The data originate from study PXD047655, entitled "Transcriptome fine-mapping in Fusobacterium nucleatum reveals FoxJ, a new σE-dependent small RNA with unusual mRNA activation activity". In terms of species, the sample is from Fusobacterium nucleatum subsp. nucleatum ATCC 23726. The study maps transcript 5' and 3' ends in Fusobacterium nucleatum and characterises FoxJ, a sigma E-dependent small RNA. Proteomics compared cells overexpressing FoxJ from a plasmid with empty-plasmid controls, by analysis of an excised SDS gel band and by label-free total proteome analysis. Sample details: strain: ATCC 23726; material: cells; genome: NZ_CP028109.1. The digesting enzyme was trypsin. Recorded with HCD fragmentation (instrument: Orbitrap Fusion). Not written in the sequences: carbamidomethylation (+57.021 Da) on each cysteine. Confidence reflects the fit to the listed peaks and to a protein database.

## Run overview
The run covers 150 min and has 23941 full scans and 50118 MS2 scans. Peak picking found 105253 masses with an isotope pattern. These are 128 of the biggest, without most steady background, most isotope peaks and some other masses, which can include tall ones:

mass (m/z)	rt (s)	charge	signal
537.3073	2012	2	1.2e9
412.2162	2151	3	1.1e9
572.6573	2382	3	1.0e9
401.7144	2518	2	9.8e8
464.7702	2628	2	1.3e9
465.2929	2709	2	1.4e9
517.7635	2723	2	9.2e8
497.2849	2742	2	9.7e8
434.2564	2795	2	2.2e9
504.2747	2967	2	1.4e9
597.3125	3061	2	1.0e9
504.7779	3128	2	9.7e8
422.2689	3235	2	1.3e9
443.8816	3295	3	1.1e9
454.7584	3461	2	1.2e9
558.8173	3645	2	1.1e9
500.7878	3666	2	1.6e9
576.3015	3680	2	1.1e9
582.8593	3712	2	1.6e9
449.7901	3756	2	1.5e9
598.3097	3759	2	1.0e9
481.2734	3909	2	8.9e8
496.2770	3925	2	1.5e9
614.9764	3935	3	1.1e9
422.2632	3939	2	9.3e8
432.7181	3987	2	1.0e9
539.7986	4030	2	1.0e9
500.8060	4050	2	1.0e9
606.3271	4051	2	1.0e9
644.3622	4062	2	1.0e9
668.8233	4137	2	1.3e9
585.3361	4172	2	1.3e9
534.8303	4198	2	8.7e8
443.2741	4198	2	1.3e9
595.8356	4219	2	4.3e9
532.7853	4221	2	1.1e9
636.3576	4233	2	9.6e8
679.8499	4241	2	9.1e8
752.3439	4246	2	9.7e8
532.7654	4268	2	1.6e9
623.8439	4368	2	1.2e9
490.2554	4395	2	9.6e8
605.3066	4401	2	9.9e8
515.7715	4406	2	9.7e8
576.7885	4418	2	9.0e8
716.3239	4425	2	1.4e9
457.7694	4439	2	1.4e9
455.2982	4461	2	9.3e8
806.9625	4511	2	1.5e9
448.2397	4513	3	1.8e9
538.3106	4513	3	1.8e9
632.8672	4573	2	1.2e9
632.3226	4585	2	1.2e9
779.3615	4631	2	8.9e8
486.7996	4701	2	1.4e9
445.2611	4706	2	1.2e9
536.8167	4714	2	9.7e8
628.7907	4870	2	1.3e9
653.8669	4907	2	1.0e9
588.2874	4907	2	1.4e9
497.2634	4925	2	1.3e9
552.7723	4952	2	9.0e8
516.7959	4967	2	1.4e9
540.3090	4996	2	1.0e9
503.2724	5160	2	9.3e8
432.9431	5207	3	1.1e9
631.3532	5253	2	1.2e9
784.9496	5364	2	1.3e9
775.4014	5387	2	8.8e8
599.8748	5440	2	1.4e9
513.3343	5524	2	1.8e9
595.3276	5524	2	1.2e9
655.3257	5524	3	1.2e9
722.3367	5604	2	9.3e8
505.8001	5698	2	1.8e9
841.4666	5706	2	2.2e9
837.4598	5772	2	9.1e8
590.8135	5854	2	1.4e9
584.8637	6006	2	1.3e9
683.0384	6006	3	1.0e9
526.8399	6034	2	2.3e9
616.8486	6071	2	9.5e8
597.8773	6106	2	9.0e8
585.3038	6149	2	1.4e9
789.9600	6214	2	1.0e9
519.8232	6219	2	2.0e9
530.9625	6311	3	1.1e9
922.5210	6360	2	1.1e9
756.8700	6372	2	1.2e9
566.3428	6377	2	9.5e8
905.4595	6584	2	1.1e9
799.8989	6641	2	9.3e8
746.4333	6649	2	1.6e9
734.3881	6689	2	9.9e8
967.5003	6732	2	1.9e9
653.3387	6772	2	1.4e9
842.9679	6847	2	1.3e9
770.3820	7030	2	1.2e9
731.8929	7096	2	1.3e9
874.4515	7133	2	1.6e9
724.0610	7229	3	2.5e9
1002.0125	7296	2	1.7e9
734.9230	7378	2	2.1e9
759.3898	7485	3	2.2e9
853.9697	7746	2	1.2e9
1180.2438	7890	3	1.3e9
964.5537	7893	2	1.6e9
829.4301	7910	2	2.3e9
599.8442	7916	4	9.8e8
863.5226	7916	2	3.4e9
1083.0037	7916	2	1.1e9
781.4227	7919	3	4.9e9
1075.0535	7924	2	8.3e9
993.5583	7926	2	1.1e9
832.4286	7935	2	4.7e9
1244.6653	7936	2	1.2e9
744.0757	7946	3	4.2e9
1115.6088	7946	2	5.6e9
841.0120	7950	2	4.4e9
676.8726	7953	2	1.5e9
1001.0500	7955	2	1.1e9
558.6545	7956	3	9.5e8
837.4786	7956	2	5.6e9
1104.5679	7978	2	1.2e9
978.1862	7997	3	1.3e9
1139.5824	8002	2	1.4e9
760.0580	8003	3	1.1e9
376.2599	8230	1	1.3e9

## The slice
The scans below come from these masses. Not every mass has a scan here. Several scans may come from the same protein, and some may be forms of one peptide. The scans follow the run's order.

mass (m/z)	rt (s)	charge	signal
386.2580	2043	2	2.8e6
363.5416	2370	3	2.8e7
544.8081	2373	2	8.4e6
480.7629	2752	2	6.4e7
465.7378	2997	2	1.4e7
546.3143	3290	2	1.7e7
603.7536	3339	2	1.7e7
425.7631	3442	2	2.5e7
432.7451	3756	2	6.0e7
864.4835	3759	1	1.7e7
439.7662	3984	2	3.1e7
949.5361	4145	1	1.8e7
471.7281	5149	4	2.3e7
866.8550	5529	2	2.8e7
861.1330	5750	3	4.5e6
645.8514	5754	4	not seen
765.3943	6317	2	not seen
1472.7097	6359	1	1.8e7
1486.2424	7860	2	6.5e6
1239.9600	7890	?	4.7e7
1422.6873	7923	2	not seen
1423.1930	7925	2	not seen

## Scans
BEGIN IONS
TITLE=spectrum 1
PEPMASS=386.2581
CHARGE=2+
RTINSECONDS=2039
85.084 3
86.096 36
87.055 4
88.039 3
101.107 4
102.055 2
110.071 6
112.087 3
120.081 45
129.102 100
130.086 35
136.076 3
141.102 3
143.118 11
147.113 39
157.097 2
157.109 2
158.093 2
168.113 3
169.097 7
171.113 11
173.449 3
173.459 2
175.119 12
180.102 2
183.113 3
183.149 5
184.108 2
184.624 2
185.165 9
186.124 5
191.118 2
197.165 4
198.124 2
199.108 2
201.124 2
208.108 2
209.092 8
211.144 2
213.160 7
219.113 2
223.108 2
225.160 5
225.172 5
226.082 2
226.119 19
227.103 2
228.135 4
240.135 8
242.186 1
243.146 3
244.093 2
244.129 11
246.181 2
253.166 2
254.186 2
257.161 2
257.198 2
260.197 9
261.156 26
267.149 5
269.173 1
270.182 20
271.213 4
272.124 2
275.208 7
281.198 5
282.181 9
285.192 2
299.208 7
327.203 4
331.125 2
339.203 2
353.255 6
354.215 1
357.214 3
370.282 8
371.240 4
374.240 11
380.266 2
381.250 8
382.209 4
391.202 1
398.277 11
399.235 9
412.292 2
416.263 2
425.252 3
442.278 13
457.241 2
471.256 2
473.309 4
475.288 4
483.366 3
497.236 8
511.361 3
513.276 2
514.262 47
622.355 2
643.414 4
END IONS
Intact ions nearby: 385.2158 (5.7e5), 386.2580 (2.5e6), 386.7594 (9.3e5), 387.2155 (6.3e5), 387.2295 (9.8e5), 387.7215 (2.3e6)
Interpretation: KGIVINK (secure)
Protein: Probable D-serine dehydratase (dsdA, Q8RFX6)
Ion assignments:
imm L/I: 86.096
imm N: 87.055
a1: 101.107
y1-H2O: 129.102
y1-NH3: 130.086
y1: 147.113
b2-H2O: 168.113
b2-NH3: 169.097
b2: 186.124
y2-H2O: 243.146
y2-NH3: 244.129
y2: 261.156
internal-GIV: 270.182
a3: 271.213
b3-H2O: 281.198
b3-NH3: 282.181
b3: 299.208
internal-VIN: 327.203
y3-NH3: 357.214
a4: 370.282
y3: 374.240
b4-H2O: 380.266
b4-NH3: 381.250
b4: 398.277
y4: 473.309
a5: 483.366
b5: 511.361
y6: 643.414

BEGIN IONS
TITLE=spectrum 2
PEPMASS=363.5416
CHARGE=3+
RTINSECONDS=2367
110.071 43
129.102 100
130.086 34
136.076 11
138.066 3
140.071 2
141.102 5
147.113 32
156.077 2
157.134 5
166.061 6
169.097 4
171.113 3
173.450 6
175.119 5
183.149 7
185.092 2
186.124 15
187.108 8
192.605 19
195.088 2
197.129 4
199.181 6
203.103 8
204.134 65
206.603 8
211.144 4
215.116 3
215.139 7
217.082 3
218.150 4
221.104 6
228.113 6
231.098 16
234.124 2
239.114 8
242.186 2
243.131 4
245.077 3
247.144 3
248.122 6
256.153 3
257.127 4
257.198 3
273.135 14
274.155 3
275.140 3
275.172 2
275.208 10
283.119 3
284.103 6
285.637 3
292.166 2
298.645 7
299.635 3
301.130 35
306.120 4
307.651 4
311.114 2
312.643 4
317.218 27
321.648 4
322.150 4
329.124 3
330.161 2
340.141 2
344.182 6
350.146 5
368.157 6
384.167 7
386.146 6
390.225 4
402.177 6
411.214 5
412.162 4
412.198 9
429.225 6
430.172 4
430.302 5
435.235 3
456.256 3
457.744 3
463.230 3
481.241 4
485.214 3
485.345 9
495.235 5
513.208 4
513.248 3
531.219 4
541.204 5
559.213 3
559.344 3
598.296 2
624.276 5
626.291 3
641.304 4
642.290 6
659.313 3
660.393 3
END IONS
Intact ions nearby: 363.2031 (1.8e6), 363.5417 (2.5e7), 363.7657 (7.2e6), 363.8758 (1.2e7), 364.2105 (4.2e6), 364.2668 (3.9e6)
Interpretation: KYHTEILGK (secure)
Protein: Probable D-serine dehydratase (dsdA, Q8RFX6)
Ion assignments:
imm H: 110.071
y1-H2O: 129.102
y1-NH3: 130.086
imm Y: 136.076
y1: 147.113
y2-H2O: 186.124
y2-NH3: 187.108
y2: 204.134
b3-NH3^2+: 206.603
b3^2+: 215.116
b4-NH3^2+: 257.127
b2-H2O: 274.155
b2-NH3: 275.140
b2: 292.166
y3: 317.218
b5-NH3^2+: 321.648
b5^2+: 330.161
internal-TEI: 344.182
internal-HTE-H2O: 350.146
internal-HTE: 368.157
internal-YHT-H2O: 384.167
y7-H2O^2+: 390.225
internal-YHT: 402.177
b3-H2O: 411.214
b3-NH3: 412.198
b3: 429.225
y4: 430.302
internal-HTEI: 481.241
b4-NH3: 513.248
internal-YHTE: 531.219
y5: 559.344
b5-H2O: 641.304
b5-NH3: 642.290
b5: 659.313
y6: 660.393

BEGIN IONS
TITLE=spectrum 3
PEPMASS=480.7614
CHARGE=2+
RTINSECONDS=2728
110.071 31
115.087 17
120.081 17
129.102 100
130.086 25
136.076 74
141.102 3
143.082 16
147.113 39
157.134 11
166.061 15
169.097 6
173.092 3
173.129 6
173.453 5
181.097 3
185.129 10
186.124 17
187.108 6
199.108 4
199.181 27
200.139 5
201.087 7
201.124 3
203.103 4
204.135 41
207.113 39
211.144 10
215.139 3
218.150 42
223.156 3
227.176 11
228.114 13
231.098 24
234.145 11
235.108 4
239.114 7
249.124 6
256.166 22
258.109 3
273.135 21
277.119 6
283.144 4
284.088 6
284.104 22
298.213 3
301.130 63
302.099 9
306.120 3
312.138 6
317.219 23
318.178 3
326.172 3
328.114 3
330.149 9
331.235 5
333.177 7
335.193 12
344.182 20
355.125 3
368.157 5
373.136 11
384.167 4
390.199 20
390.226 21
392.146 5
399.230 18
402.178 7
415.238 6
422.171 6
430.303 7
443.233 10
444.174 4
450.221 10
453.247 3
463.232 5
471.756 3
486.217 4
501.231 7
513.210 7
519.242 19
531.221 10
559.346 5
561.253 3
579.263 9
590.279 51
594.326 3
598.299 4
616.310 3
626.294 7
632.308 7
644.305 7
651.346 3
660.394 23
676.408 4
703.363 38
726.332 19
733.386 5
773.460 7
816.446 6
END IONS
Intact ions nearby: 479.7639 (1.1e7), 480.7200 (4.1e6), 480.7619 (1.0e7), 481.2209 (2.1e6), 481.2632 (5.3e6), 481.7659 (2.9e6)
Against scan 2, the neutral mass is about 128.09 Da lighter. Shared peaks include scan 2's y1, y2, y3, y4, y5 and y6. Shifted by that mass: scan 2's b3 to 301.130 (b2 here), b5 to 531.221 (b4 here).
Interpretation: YHTEILGK (secure)
Protein: Probable D-serine dehydratase (dsdA, Q8RFX6)
Ion assignments:
imm H: 110.071
y1-H2O: 129.102
y1-NH3: 130.086
imm Y: 136.076
y1: 147.113
y2-H2O: 186.124
y2-NH3: 187.108
y2: 204.135
a2: 273.135
b2: 301.130
y3: 317.219
internal-TEI-H2O: 326.172
internal-TEI: 344.182
internal-HTE: 368.157
b3-H2O: 384.167
y7-H2O^2+: 390.226
y7^2+: 399.230
b3: 402.178
y4: 430.303
precursor-H2O^2+: 471.756
b4-H2O: 513.210
b4: 531.221
y5: 559.346
a5: 616.310
b5-H2O: 626.294
b5: 644.305
y6: 660.394
Another precursor seems to contribute: AAILAEGDAK (2+), giving b2 143.082, y2 218.150, b3 256.166, y3 333.177, y4 390.199, y5 519.242, y6 590.279, y7 703.363, y8 816.446

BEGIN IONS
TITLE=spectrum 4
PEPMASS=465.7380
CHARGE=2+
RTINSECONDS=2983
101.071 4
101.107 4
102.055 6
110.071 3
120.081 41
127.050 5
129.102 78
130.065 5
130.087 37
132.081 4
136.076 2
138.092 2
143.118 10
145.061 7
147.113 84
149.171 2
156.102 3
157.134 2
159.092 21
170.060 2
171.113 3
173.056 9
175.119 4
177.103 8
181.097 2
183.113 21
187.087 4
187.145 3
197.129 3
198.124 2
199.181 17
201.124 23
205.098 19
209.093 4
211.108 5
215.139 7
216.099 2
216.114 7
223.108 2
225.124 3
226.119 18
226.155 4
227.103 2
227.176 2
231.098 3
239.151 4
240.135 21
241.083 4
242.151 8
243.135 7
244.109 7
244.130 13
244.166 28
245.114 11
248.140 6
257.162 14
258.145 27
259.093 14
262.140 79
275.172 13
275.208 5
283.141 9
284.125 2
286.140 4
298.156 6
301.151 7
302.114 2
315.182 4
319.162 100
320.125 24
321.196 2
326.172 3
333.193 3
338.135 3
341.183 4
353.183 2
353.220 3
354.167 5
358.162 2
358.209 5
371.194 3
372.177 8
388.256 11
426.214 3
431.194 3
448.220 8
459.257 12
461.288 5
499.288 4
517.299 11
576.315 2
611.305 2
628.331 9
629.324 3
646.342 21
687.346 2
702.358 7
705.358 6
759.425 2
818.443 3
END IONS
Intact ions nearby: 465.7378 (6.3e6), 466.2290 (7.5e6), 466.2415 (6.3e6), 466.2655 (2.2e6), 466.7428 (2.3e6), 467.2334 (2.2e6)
Interpretation: EVGWTNPK (secure)
Protein: Probable D-serine dehydratase (dsdA, Q8RFX6)
Ion assignments:
imm K: 101.107
a1: 102.055
y1-H2O: 129.102
y1-NH3: 130.087
y1: 147.113
imm W: 159.092
a2: 201.124
b2-H2O: 211.108
y2-H2O: 226.155
y2: 244.166
a3: 258.145
b3: 286.140
y3-NH3: 341.183
y3: 358.209
y4: 459.257
y6: 702.358
Another precursor seems to contribute: DGLEEIQK (2+), giving b2 173.056, y2 275.172, y3 388.256, y4 517.299, y5 646.342, y6 759.425

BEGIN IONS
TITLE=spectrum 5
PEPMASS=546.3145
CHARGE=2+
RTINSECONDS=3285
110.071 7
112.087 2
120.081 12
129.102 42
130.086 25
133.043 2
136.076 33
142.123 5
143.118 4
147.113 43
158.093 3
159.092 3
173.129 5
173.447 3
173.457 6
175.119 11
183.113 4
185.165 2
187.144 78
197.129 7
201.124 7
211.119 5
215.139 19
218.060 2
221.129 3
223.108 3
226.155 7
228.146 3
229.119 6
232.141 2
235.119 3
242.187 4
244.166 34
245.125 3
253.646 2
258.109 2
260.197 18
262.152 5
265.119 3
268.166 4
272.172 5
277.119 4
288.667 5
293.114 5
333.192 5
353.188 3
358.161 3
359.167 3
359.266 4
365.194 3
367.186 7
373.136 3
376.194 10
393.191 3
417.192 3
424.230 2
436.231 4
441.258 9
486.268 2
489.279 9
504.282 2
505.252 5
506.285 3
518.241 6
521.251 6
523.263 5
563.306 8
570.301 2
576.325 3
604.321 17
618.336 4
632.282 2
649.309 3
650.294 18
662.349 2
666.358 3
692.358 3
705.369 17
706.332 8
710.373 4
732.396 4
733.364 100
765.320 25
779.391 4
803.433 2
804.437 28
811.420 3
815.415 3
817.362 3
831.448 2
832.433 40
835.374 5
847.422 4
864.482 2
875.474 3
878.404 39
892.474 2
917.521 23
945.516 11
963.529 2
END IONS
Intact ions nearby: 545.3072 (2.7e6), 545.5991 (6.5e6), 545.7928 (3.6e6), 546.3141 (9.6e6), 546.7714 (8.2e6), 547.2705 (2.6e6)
Interpretation: ARGGVYEVLK (secure)
Protein: Probable D-serine dehydratase (dsdA, Q8RFX6)
Ion assignments:
imm R-NH3: 112.087
y1-H2O: 129.102
y1-NH3: 130.086
imm Y: 136.076
y1: 147.113
b2-NH3: 211.119
b2: 228.146
y2-H2O: 242.187
y2: 260.197
y3: 359.266
b7^2+: 367.186
b5-NH3: 424.230
b5: 441.258
a6: 576.325
b6: 604.321
a7: 705.369
b7: 733.364
a8: 804.437
b8: 832.433
y8: 864.482
a9: 917.521
b9: 945.516
Another precursor seems to contribute: TIIDEQMSR (2+), giving y1 175.119, b2 215.139, y2 262.152, y3 393.191, y4 521.251, y5 650.294, y6 765.320, y7 878.404

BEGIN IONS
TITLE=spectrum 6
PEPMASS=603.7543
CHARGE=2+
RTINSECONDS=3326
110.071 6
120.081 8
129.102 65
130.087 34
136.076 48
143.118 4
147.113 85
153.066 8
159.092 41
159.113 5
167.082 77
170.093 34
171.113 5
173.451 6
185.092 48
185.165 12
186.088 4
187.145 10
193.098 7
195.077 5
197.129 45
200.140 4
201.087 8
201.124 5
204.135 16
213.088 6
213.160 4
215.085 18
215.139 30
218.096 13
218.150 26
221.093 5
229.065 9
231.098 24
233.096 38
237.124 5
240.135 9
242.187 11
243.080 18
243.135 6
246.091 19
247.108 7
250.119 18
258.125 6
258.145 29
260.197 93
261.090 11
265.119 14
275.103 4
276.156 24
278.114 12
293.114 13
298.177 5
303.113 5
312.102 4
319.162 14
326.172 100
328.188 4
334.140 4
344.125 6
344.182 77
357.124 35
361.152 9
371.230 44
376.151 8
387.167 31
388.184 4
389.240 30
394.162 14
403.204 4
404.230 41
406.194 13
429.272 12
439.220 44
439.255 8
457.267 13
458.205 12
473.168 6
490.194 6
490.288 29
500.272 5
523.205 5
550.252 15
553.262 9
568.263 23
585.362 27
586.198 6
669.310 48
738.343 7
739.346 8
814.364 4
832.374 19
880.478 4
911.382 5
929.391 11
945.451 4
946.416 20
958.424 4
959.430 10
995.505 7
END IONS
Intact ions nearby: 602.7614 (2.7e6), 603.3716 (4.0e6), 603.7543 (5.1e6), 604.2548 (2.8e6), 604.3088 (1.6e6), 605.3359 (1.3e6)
Interpretation: EMNYTEYEK (secure)
Protein: Probable D-serine dehydratase (dsdA, Q8RFX6)
Ion assignments:
y1-H2O: 129.102
y1-NH3: 130.087
imm Y: 136.076
y1: 147.113
a2: 233.096
b2-H2O: 243.080
y2-H2O: 258.145
b2: 261.090
y2: 276.156
b3-H2O: 357.124
internal-YTE-H2O: 376.151
internal-YTE: 394.162
y3: 439.220
internal-TEYE: 523.205
y4-H2O: 550.252
y4: 568.263
y5: 669.310
y6-H2O: 814.364
y6: 832.374
y7-NH3: 929.391
y7: 946.416

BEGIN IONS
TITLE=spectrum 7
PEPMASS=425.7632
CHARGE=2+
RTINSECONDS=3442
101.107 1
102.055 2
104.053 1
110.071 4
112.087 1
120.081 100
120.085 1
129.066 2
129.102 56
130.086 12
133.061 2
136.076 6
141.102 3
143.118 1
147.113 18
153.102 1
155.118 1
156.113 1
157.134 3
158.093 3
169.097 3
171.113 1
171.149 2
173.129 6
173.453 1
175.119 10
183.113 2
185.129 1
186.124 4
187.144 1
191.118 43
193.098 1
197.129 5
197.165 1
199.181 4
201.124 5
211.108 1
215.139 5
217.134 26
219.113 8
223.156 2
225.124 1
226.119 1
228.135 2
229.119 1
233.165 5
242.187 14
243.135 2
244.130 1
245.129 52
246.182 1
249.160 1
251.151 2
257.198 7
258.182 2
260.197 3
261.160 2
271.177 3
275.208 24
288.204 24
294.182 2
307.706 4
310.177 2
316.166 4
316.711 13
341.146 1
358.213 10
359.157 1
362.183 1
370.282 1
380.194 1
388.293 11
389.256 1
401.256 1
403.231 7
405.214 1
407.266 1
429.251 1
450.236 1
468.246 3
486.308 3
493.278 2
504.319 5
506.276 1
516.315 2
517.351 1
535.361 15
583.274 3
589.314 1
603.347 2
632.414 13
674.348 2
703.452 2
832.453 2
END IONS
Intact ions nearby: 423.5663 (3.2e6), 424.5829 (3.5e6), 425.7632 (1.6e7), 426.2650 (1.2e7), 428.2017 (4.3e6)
Interpretation: FAPFIKK (secure)
Protein: Probable D-serine dehydratase (dsdA, Q8RFX6)
Ion assignments:
imm K: 101.107
imm F: 120.081
y1-H2O: 129.102
y1-NH3: 130.086
internal-AP-CO: 141.102
y1: 147.113
internal-AP: 169.097
a2: 191.118
internal-PF-CO: 217.134
b2: 219.113
internal-FI-CO: 233.165
internal-IK: 242.187
internal-PF: 245.129
y2-H2O: 257.198
y2-NH3: 258.182
internal-FI: 261.160
y2: 275.208
b3: 316.166
y5^2+: 316.711
internal-PFI: 358.213
y3-H2O: 370.282
y3: 388.293
internal-FIK: 389.256
internal-APFI: 429.251
internal-PFIK: 486.308
y4-H2O: 517.351
y4: 535.361
y5: 632.414
y6: 703.452

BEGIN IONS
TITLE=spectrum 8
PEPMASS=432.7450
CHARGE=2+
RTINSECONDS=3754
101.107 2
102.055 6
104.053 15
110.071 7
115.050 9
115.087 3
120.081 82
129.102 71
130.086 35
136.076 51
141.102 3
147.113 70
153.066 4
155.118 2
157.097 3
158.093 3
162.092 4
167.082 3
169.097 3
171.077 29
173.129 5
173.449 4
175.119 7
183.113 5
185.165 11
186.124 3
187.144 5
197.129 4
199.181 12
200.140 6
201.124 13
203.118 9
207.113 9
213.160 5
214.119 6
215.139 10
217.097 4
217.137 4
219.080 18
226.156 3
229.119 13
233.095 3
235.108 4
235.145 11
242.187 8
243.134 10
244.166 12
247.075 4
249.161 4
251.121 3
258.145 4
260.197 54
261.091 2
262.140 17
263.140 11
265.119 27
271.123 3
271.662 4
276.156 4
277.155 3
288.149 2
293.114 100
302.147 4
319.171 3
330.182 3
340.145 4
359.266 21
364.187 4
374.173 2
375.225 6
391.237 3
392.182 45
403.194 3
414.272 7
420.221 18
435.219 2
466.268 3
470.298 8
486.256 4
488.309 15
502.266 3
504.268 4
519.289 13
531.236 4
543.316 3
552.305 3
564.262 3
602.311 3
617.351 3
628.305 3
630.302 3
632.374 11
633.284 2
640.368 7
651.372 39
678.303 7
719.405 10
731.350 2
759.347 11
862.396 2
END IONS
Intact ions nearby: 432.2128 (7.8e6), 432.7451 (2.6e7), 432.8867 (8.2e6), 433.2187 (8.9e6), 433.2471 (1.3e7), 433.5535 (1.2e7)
Compared with scan 5, the neutral mass is about 227.14 Da lighter. The peaks in common include that scan's y1, y2 and y3. Shifted by that mass: that scan's b5 to 214.119 (b3 here).
Interpretation: GGVYEVLK (probable)
Protein: Probable D-serine dehydratase (dsdA, Q8RFX6)
Ion assignments:
imm K: 101.107
imm E: 102.055
b2: 115.050
y1-H2O: 129.102
y1-NH3: 130.086
imm Y: 136.076
y1: 147.113
a3: 186.124
b3: 214.119
y2-H2O: 242.187
y2: 260.197
y3: 359.266
internal-VYE-H2O: 374.173
internal-VYE: 392.182
y4-H2O: 470.298
y4: 488.309
y5: 651.372
Another precursor seems to contribute: FMRENVEMLK (3+), giving y3 391.237, b3 435.219, b4 564.262, b5 678.303

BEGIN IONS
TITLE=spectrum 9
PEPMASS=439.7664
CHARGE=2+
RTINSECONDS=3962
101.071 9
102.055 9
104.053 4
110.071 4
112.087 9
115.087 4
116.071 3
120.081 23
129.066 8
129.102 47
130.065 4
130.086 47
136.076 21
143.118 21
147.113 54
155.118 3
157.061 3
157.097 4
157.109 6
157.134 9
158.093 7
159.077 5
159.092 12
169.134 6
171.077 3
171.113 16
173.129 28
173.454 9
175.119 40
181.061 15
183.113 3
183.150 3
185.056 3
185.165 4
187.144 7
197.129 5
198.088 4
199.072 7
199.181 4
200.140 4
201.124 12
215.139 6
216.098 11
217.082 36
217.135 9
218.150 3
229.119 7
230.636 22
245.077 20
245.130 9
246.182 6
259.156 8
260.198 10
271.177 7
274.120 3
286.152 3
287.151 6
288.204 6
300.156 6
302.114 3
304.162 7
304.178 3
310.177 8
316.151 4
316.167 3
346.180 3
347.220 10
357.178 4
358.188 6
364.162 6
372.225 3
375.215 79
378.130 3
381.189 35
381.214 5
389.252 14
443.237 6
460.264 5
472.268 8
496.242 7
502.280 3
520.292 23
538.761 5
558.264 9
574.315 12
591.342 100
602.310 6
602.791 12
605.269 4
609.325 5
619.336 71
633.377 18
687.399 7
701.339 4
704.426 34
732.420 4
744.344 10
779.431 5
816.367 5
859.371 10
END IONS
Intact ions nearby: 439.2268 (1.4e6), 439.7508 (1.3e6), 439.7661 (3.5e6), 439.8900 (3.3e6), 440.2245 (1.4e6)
Interpretation: RFAPFIK (secure)
Protein: Probable D-serine dehydratase (dsdA, Q8RFX6)
Ion assignments:
imm R-NH3: 112.087
imm F: 120.081
y1-H2O: 129.102
y1-NH3: 130.086
y1: 147.113
y2: 260.198
b2-NH3: 287.151
b2: 304.178
internal-FAP: 316.167
a3: 347.220
b3-NH3: 358.188
b3: 375.215
b4: 472.268
a5: 591.342
b5-NH3: 602.310
b5: 619.336
a6: 704.426
b6: 732.420

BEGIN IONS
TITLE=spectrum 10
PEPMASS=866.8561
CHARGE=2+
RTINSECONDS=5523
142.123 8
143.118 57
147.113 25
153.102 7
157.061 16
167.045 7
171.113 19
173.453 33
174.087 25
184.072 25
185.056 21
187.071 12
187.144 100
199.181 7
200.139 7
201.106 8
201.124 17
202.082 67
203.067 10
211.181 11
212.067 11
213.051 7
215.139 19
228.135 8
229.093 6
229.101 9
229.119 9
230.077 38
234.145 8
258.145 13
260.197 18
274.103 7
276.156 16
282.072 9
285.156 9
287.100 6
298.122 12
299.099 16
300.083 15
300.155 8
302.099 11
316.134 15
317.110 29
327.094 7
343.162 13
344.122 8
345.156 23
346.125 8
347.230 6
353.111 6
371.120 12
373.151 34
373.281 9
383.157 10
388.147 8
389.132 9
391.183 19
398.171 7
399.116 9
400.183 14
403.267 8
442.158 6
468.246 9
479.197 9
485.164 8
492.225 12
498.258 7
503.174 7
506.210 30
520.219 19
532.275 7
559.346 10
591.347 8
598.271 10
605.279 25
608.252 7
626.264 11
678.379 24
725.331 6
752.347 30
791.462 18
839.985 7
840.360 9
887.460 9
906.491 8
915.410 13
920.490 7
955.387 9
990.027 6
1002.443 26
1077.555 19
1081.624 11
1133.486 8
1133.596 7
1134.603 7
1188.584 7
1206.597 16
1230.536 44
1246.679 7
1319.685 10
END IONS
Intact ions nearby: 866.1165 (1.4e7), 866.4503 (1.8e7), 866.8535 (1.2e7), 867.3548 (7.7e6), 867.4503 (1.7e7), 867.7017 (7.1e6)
Interpretation: NSDADPMSYFVDDEK (secure)
Protein: Probable D-serine dehydratase (dsdA, Q8RFX6)
Ion assignments:
y1: 147.113
a2: 174.087
b2-H2O: 184.072
b2-NH3: 185.056
b2: 202.082
y2-H2O: 258.145
internal-SDA: 274.103
y2: 276.156
internal-PMS-H2O: 298.122
b3-H2O: 299.099
b3-NH3: 300.083
internal-DAD: 302.099
internal-PMS: 316.134
b3: 317.110
b4-NH3: 371.120
b4: 388.147
internal-SDAD: 389.132
y3: 391.183
internal-SYF: 398.171
internal-PMSY: 479.197
b5-H2O: 485.164
b5: 503.174
y4: 506.210
y5: 605.279
internal-PMSYF: 626.264
internal-PMSYFV: 725.331
y6: 752.347
y7: 915.410
y8: 1002.443
y9: 1133.486
y10: 1230.536

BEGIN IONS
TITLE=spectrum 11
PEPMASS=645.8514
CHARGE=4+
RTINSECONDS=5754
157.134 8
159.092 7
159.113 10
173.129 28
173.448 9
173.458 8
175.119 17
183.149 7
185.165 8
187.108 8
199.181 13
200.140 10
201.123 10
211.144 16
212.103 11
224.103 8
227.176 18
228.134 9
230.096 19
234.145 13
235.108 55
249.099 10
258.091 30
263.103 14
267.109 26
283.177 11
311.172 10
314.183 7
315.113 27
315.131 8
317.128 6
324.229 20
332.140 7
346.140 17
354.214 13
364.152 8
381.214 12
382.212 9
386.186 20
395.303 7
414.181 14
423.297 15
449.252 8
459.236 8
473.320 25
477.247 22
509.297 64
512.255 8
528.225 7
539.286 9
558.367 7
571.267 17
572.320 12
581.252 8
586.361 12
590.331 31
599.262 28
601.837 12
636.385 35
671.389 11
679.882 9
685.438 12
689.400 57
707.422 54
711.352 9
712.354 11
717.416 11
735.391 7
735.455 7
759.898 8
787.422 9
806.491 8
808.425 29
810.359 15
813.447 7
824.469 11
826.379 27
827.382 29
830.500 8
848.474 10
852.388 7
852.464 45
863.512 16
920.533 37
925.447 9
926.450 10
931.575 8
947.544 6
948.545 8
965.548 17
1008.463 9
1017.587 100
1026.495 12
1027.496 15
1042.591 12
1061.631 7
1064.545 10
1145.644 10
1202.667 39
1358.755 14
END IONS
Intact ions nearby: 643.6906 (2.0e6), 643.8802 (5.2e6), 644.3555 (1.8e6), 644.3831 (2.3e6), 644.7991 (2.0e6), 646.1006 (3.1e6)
Interpretation: EHPLIVYIPCGVGGAPGGVAYGLKR (secure)
Protein: Probable D-serine dehydratase (dsdA, Q8RFX6)
Ion assignments:
y1: 175.119
internal-PL-CO: 183.149
internal-LI-CO: 199.181
y3-NH3^2+: 200.140
internal-PL: 211.144
internal-PGG: 212.103
internal-LI: 227.176
internal-GVA: 228.134
internal-PC-CO: 230.096
internal-AY: 235.108
b2-H2O: 249.099
internal-PC: 258.091
b2: 267.109
internal-PGGV: 311.172
internal-PCG: 315.113
internal-CGV: 317.128
internal-PLI: 324.229
y6^2+: 354.214
internal-PGGVA: 382.212
internal-PCGV: 414.181
internal-PLIV: 423.297
a4: 449.252
b4-H2O: 459.236
y4: 473.320
b4: 477.247
y10^2+: 509.297
internal-PCGVGG: 528.225
y17^3+: 539.286
b5-H2O: 572.320
internal-PLIVY: 586.361
b5: 590.331
y13^2+: 601.837
y5: 636.385
b6-H2O: 671.389
y15^2+: 679.882
b6: 689.400
y6: 707.422
y16^2+: 759.898
y7: 806.491
y17^2+: 808.425
a7: 824.469
b7: 852.464
y8: 863.512
y9: 920.533
b8-H2O: 947.544
b8: 965.548
y10: 1017.587
y12: 1145.644
y13: 1202.667
y15: 1358.755

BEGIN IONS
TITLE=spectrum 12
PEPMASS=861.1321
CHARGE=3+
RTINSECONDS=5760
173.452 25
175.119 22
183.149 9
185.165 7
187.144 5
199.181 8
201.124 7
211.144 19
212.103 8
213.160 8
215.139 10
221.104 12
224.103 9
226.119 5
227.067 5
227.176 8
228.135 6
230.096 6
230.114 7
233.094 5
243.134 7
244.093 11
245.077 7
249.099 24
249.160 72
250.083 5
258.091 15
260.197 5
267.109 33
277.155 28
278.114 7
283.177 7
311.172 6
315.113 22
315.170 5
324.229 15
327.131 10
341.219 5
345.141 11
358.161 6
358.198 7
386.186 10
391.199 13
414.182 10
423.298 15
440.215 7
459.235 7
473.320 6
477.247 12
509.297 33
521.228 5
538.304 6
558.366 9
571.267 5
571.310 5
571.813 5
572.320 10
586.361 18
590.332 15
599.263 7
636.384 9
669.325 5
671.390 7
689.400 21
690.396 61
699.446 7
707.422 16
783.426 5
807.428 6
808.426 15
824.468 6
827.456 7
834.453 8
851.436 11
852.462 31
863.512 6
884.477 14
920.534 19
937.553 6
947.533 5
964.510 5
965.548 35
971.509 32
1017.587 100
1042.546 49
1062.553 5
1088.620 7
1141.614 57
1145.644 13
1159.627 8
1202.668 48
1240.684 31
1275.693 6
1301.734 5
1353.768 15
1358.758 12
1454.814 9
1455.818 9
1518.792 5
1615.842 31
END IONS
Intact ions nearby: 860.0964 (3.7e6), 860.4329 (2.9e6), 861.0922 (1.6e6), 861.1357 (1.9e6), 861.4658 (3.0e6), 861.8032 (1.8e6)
Interpretation: EHPLIVYIPCGVGGAPGGVAYGLKR via the M+1 peak (secure)
Protein: Probable D-serine dehydratase (dsdA, Q8RFX6)
Ion assignments:
y1: 175.119
internal-PL-CO: 183.149
internal-IV-CO: 185.165
internal-LI-CO: 199.181
internal-PL: 211.144
internal-PGG: 212.103
internal-IV: 213.160
internal-GAP: 226.119
internal-LI: 227.176
internal-GVA: 228.135
internal-PC-CO: 230.096
b2-H2O: 249.099
internal-YI-CO: 249.160
internal-PC: 258.091
b2: 267.109
internal-YI: 277.155
internal-PGGV: 311.172
internal-PCG: 315.113
internal-PLI: 324.229
internal-GVAY: 391.199
internal-PCGV: 414.182
internal-PLIV: 423.298
b4-H2O: 459.235
y4: 473.320
b4: 477.247
y10^2+: 509.297
b5-H2O: 572.320
internal-PLIVY: 586.361
b5: 590.332
y5: 636.384
b6-H2O: 671.390
b6: 689.400
y6-NH3: 690.396
internal-PLIVYI: 699.446
y6: 707.422
y17^2+: 808.426
a7: 824.468
b7-H2O: 834.453
b7: 852.462
y8: 863.512
y9: 920.534
a8: 937.553
b8-H2O: 947.533
b8: 965.548
y10: 1017.587
y11: 1088.620
y12: 1145.644
y13: 1202.668
y14: 1301.734
y15: 1358.758
y16: 1518.792
y17: 1615.842

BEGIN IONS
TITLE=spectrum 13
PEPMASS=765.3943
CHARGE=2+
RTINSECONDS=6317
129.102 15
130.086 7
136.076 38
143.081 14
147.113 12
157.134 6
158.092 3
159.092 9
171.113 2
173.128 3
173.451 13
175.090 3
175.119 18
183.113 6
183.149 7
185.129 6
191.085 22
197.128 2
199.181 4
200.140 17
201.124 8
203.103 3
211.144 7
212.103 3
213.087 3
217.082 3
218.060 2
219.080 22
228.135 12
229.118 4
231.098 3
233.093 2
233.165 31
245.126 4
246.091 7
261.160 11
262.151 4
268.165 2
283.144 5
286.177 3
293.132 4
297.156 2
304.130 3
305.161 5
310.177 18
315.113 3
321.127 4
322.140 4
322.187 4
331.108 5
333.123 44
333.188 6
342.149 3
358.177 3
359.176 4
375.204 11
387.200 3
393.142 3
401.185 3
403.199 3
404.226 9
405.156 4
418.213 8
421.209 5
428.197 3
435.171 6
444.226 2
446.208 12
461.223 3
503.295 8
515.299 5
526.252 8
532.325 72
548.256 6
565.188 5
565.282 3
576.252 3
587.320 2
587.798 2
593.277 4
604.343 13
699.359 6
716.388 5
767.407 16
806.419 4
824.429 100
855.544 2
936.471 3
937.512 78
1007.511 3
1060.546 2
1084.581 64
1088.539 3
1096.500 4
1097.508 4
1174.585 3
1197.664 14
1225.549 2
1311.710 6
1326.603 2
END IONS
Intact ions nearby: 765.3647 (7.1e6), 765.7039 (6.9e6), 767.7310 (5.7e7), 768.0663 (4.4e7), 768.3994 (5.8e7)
Interpretation: SMNLFLGYTVAASR (secure)
Protein: Probable D-serine dehydratase (dsdA, Q8RFX6)
Ion assignments:
imm Y: 136.076
internal-AA: 143.081
y1-NH3: 158.092
internal-LG: 171.113
internal-TV-CO: 173.128
y1: 175.119
internal-TV-H2O: 183.113
a2: 191.085
internal-NL-CO: 200.140
internal-TV: 201.124
b2: 219.080
internal-NL: 228.135
internal-LF-CO: 233.165
y2-NH3: 245.126
internal-MN: 246.091
internal-LF: 261.160
y2: 262.151
internal-GYT-H2O: 304.130
b3-H2O: 315.113
internal-GYT: 322.140
b3: 333.123
y3: 333.188
internal-MNL: 359.176
y7-H2O^2+: 375.204
y4-NH3: 387.200
y4: 404.226
a4: 418.213
internal-GYTV: 421.209
b4-H2O: 428.197
b4: 446.208
y5: 503.295
a5: 565.282
b5-NH3: 576.252
y6-NH3: 587.320
b5: 593.277
y6: 604.343
y7: 767.407
y8-H2O: 806.419
y8: 824.429
y9: 937.512
y10: 1084.581
y11: 1197.664
y12: 1311.710

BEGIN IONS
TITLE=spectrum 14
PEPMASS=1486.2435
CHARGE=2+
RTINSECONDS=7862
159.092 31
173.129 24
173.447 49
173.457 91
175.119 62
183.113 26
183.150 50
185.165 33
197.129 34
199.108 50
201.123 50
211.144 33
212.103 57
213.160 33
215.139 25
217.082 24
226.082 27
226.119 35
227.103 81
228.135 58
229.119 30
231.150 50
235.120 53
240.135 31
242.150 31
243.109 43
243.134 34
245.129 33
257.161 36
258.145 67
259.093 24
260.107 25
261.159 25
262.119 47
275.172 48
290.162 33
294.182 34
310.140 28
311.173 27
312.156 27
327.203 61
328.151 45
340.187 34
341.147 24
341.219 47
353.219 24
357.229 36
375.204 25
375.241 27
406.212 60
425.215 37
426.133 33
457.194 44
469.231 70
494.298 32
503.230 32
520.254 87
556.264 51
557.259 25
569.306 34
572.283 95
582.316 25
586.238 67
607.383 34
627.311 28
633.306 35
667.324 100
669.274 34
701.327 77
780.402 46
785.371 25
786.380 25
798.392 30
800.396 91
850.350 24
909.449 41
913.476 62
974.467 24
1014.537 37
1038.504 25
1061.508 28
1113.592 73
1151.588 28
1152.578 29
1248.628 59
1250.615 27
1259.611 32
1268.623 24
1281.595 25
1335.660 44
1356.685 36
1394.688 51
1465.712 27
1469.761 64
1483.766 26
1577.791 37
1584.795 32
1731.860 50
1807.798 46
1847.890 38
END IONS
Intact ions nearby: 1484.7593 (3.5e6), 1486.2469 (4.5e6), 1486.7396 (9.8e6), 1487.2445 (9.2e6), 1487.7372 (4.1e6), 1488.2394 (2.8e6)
Interpretation: KVFPETEETYGIIESPLEEIFNMQK (secure)
Protein: Probable D-serine dehydratase (dsdA, Q8RFX6)
Ion assignments:
b2-NH3: 211.144
y2-H2O: 257.161
y2-NH3: 258.145
y2: 275.172
internal-PET-H2O: 310.140
internal-PET: 328.151
internal-PLE: 340.187
b3-H2O: 357.229
internal-IFN: 375.204
b3: 375.241
y3: 406.212
internal-PETE: 457.194
internal-PLEE: 469.231
y4-NH3: 503.230
y4: 520.254
internal-PLEEI: 582.316
internal-PETEE: 586.238
y5: 667.324
y6: 780.402
y7: 909.449
y8: 1038.504
b9: 1061.508
y9: 1151.588
y10: 1248.628
b11: 1281.595
y11: 1335.660
b12: 1394.688
y13: 1577.791

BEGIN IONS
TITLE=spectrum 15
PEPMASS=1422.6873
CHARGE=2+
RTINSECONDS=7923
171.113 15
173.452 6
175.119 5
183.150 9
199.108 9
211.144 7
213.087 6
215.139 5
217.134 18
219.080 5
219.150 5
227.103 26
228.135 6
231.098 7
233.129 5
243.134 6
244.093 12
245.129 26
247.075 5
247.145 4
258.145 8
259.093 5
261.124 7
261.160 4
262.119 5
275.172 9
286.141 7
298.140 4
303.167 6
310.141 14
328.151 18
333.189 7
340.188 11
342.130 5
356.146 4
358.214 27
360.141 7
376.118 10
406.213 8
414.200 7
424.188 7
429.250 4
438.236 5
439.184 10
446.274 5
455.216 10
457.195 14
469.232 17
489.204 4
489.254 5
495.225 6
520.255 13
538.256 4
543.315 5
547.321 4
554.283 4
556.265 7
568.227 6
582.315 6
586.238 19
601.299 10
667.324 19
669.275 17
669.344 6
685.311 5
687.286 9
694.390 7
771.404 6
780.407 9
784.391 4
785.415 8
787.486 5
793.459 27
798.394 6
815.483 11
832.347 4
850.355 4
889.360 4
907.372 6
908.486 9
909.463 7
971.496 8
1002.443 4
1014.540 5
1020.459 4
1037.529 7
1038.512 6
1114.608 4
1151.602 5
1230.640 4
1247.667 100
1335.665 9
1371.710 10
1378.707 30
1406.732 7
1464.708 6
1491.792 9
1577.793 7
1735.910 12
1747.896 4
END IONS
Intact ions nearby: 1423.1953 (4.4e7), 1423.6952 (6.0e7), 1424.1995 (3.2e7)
Interpretation: VFPETEETYGIIESPLEEIFNMQK via the M+1 peak (probable)
Protein: Probable D-serine dehydratase (dsdA, Q8RFX6)
Ion assignments:
a2: 219.150
b2: 247.145
y2-NH3: 258.145
y2: 275.172
y3: 406.213
y4: 520.255
y5: 667.324
y6: 780.407
y11: 1335.665
y12: 1464.708
y13: 1577.793
y15: 1747.896

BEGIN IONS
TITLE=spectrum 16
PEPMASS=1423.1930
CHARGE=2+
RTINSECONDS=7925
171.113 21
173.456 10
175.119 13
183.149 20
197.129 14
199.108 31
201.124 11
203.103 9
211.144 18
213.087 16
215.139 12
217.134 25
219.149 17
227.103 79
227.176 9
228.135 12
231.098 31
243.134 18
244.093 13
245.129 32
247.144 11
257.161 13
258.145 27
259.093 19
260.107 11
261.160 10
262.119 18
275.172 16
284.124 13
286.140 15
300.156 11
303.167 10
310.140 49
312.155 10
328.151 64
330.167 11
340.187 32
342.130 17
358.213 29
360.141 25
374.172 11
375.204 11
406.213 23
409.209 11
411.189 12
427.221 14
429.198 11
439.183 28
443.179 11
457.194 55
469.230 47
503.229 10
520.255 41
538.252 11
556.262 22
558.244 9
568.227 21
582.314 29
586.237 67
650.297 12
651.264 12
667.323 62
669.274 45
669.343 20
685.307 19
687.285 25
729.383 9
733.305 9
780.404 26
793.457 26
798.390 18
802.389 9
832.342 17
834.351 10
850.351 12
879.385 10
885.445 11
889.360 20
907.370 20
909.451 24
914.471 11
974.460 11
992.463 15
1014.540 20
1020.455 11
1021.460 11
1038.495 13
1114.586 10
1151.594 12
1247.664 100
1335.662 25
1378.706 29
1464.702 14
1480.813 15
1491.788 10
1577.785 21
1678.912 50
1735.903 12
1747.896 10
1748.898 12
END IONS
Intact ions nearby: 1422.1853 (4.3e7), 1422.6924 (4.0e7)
Interpretation: VFPETEETYGIIESPLEEIFNMQK via the M+2 peak (secure)
Protein: Probable D-serine dehydratase (dsdA, Q8RFX6)
Ion assignments:
a2: 219.149
b2: 247.144
y2-H2O: 257.161
y2-NH3: 258.145
y2: 275.172
y3: 406.213
y4-NH3: 503.229
y4: 520.255
y5-NH3: 650.297
y5: 667.323
y6: 780.404
y7: 909.451
y8-NH3: 1021.460
y8: 1038.495
y11: 1335.662
y12: 1464.702
y13: 1577.785
y15: 1747.896
y15 M+1: 1748.898

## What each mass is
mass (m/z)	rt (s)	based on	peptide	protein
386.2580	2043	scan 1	KGIVINK	dsdA
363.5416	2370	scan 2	KYHTEILGK	dsdA
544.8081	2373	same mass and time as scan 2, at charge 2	KYHTEILGK	dsdA
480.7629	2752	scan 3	YHTEILGK	dsdA
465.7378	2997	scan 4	EVGWTNPK	dsdA
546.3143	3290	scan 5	ARGGVYEVLK	dsdA
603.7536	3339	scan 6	EMNYTEYEK	dsdA
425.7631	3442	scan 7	FAPFIKK	dsdA
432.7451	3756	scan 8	GGVYEVLK	dsdA
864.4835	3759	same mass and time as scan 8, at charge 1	GGVYEVLK	dsdA
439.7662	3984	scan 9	RFAPFIK	dsdA
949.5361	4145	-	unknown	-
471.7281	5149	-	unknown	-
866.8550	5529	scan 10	NSDADPMSYFVDDEK	dsdA
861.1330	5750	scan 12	EHPLIVYIPCGVGGAPGGVAYGLKR via the M+1 peak	dsdA
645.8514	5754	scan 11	EHPLIVYIPCGVGGAPGGVAYGLKR	dsdA
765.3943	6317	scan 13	SMNLFLGYTVAASR	dsdA
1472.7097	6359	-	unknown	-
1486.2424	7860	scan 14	KVFPETEETYGIIESPLEEIFNMQK	dsdA
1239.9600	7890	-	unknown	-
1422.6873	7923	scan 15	VFPETEETYGIIESPLEEIFNMQK via the M+1 peak	dsdA
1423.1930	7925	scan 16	VFPETEETYGIIESPLEEIFNMQK via the M+2 peak	dsdA

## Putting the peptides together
- Scans 1, 2, 3, 4, 5, 6, 7, 8, 9, 10, 11, 12, 13, 14, 15 and 16: 14 peptides of Probable D-serine dehydratase (dsdA, Q8RFX6). These scans cover residues 21-37, 55-86, 91-99, 116-125, 223-251 and 259-290 of its 441 residues.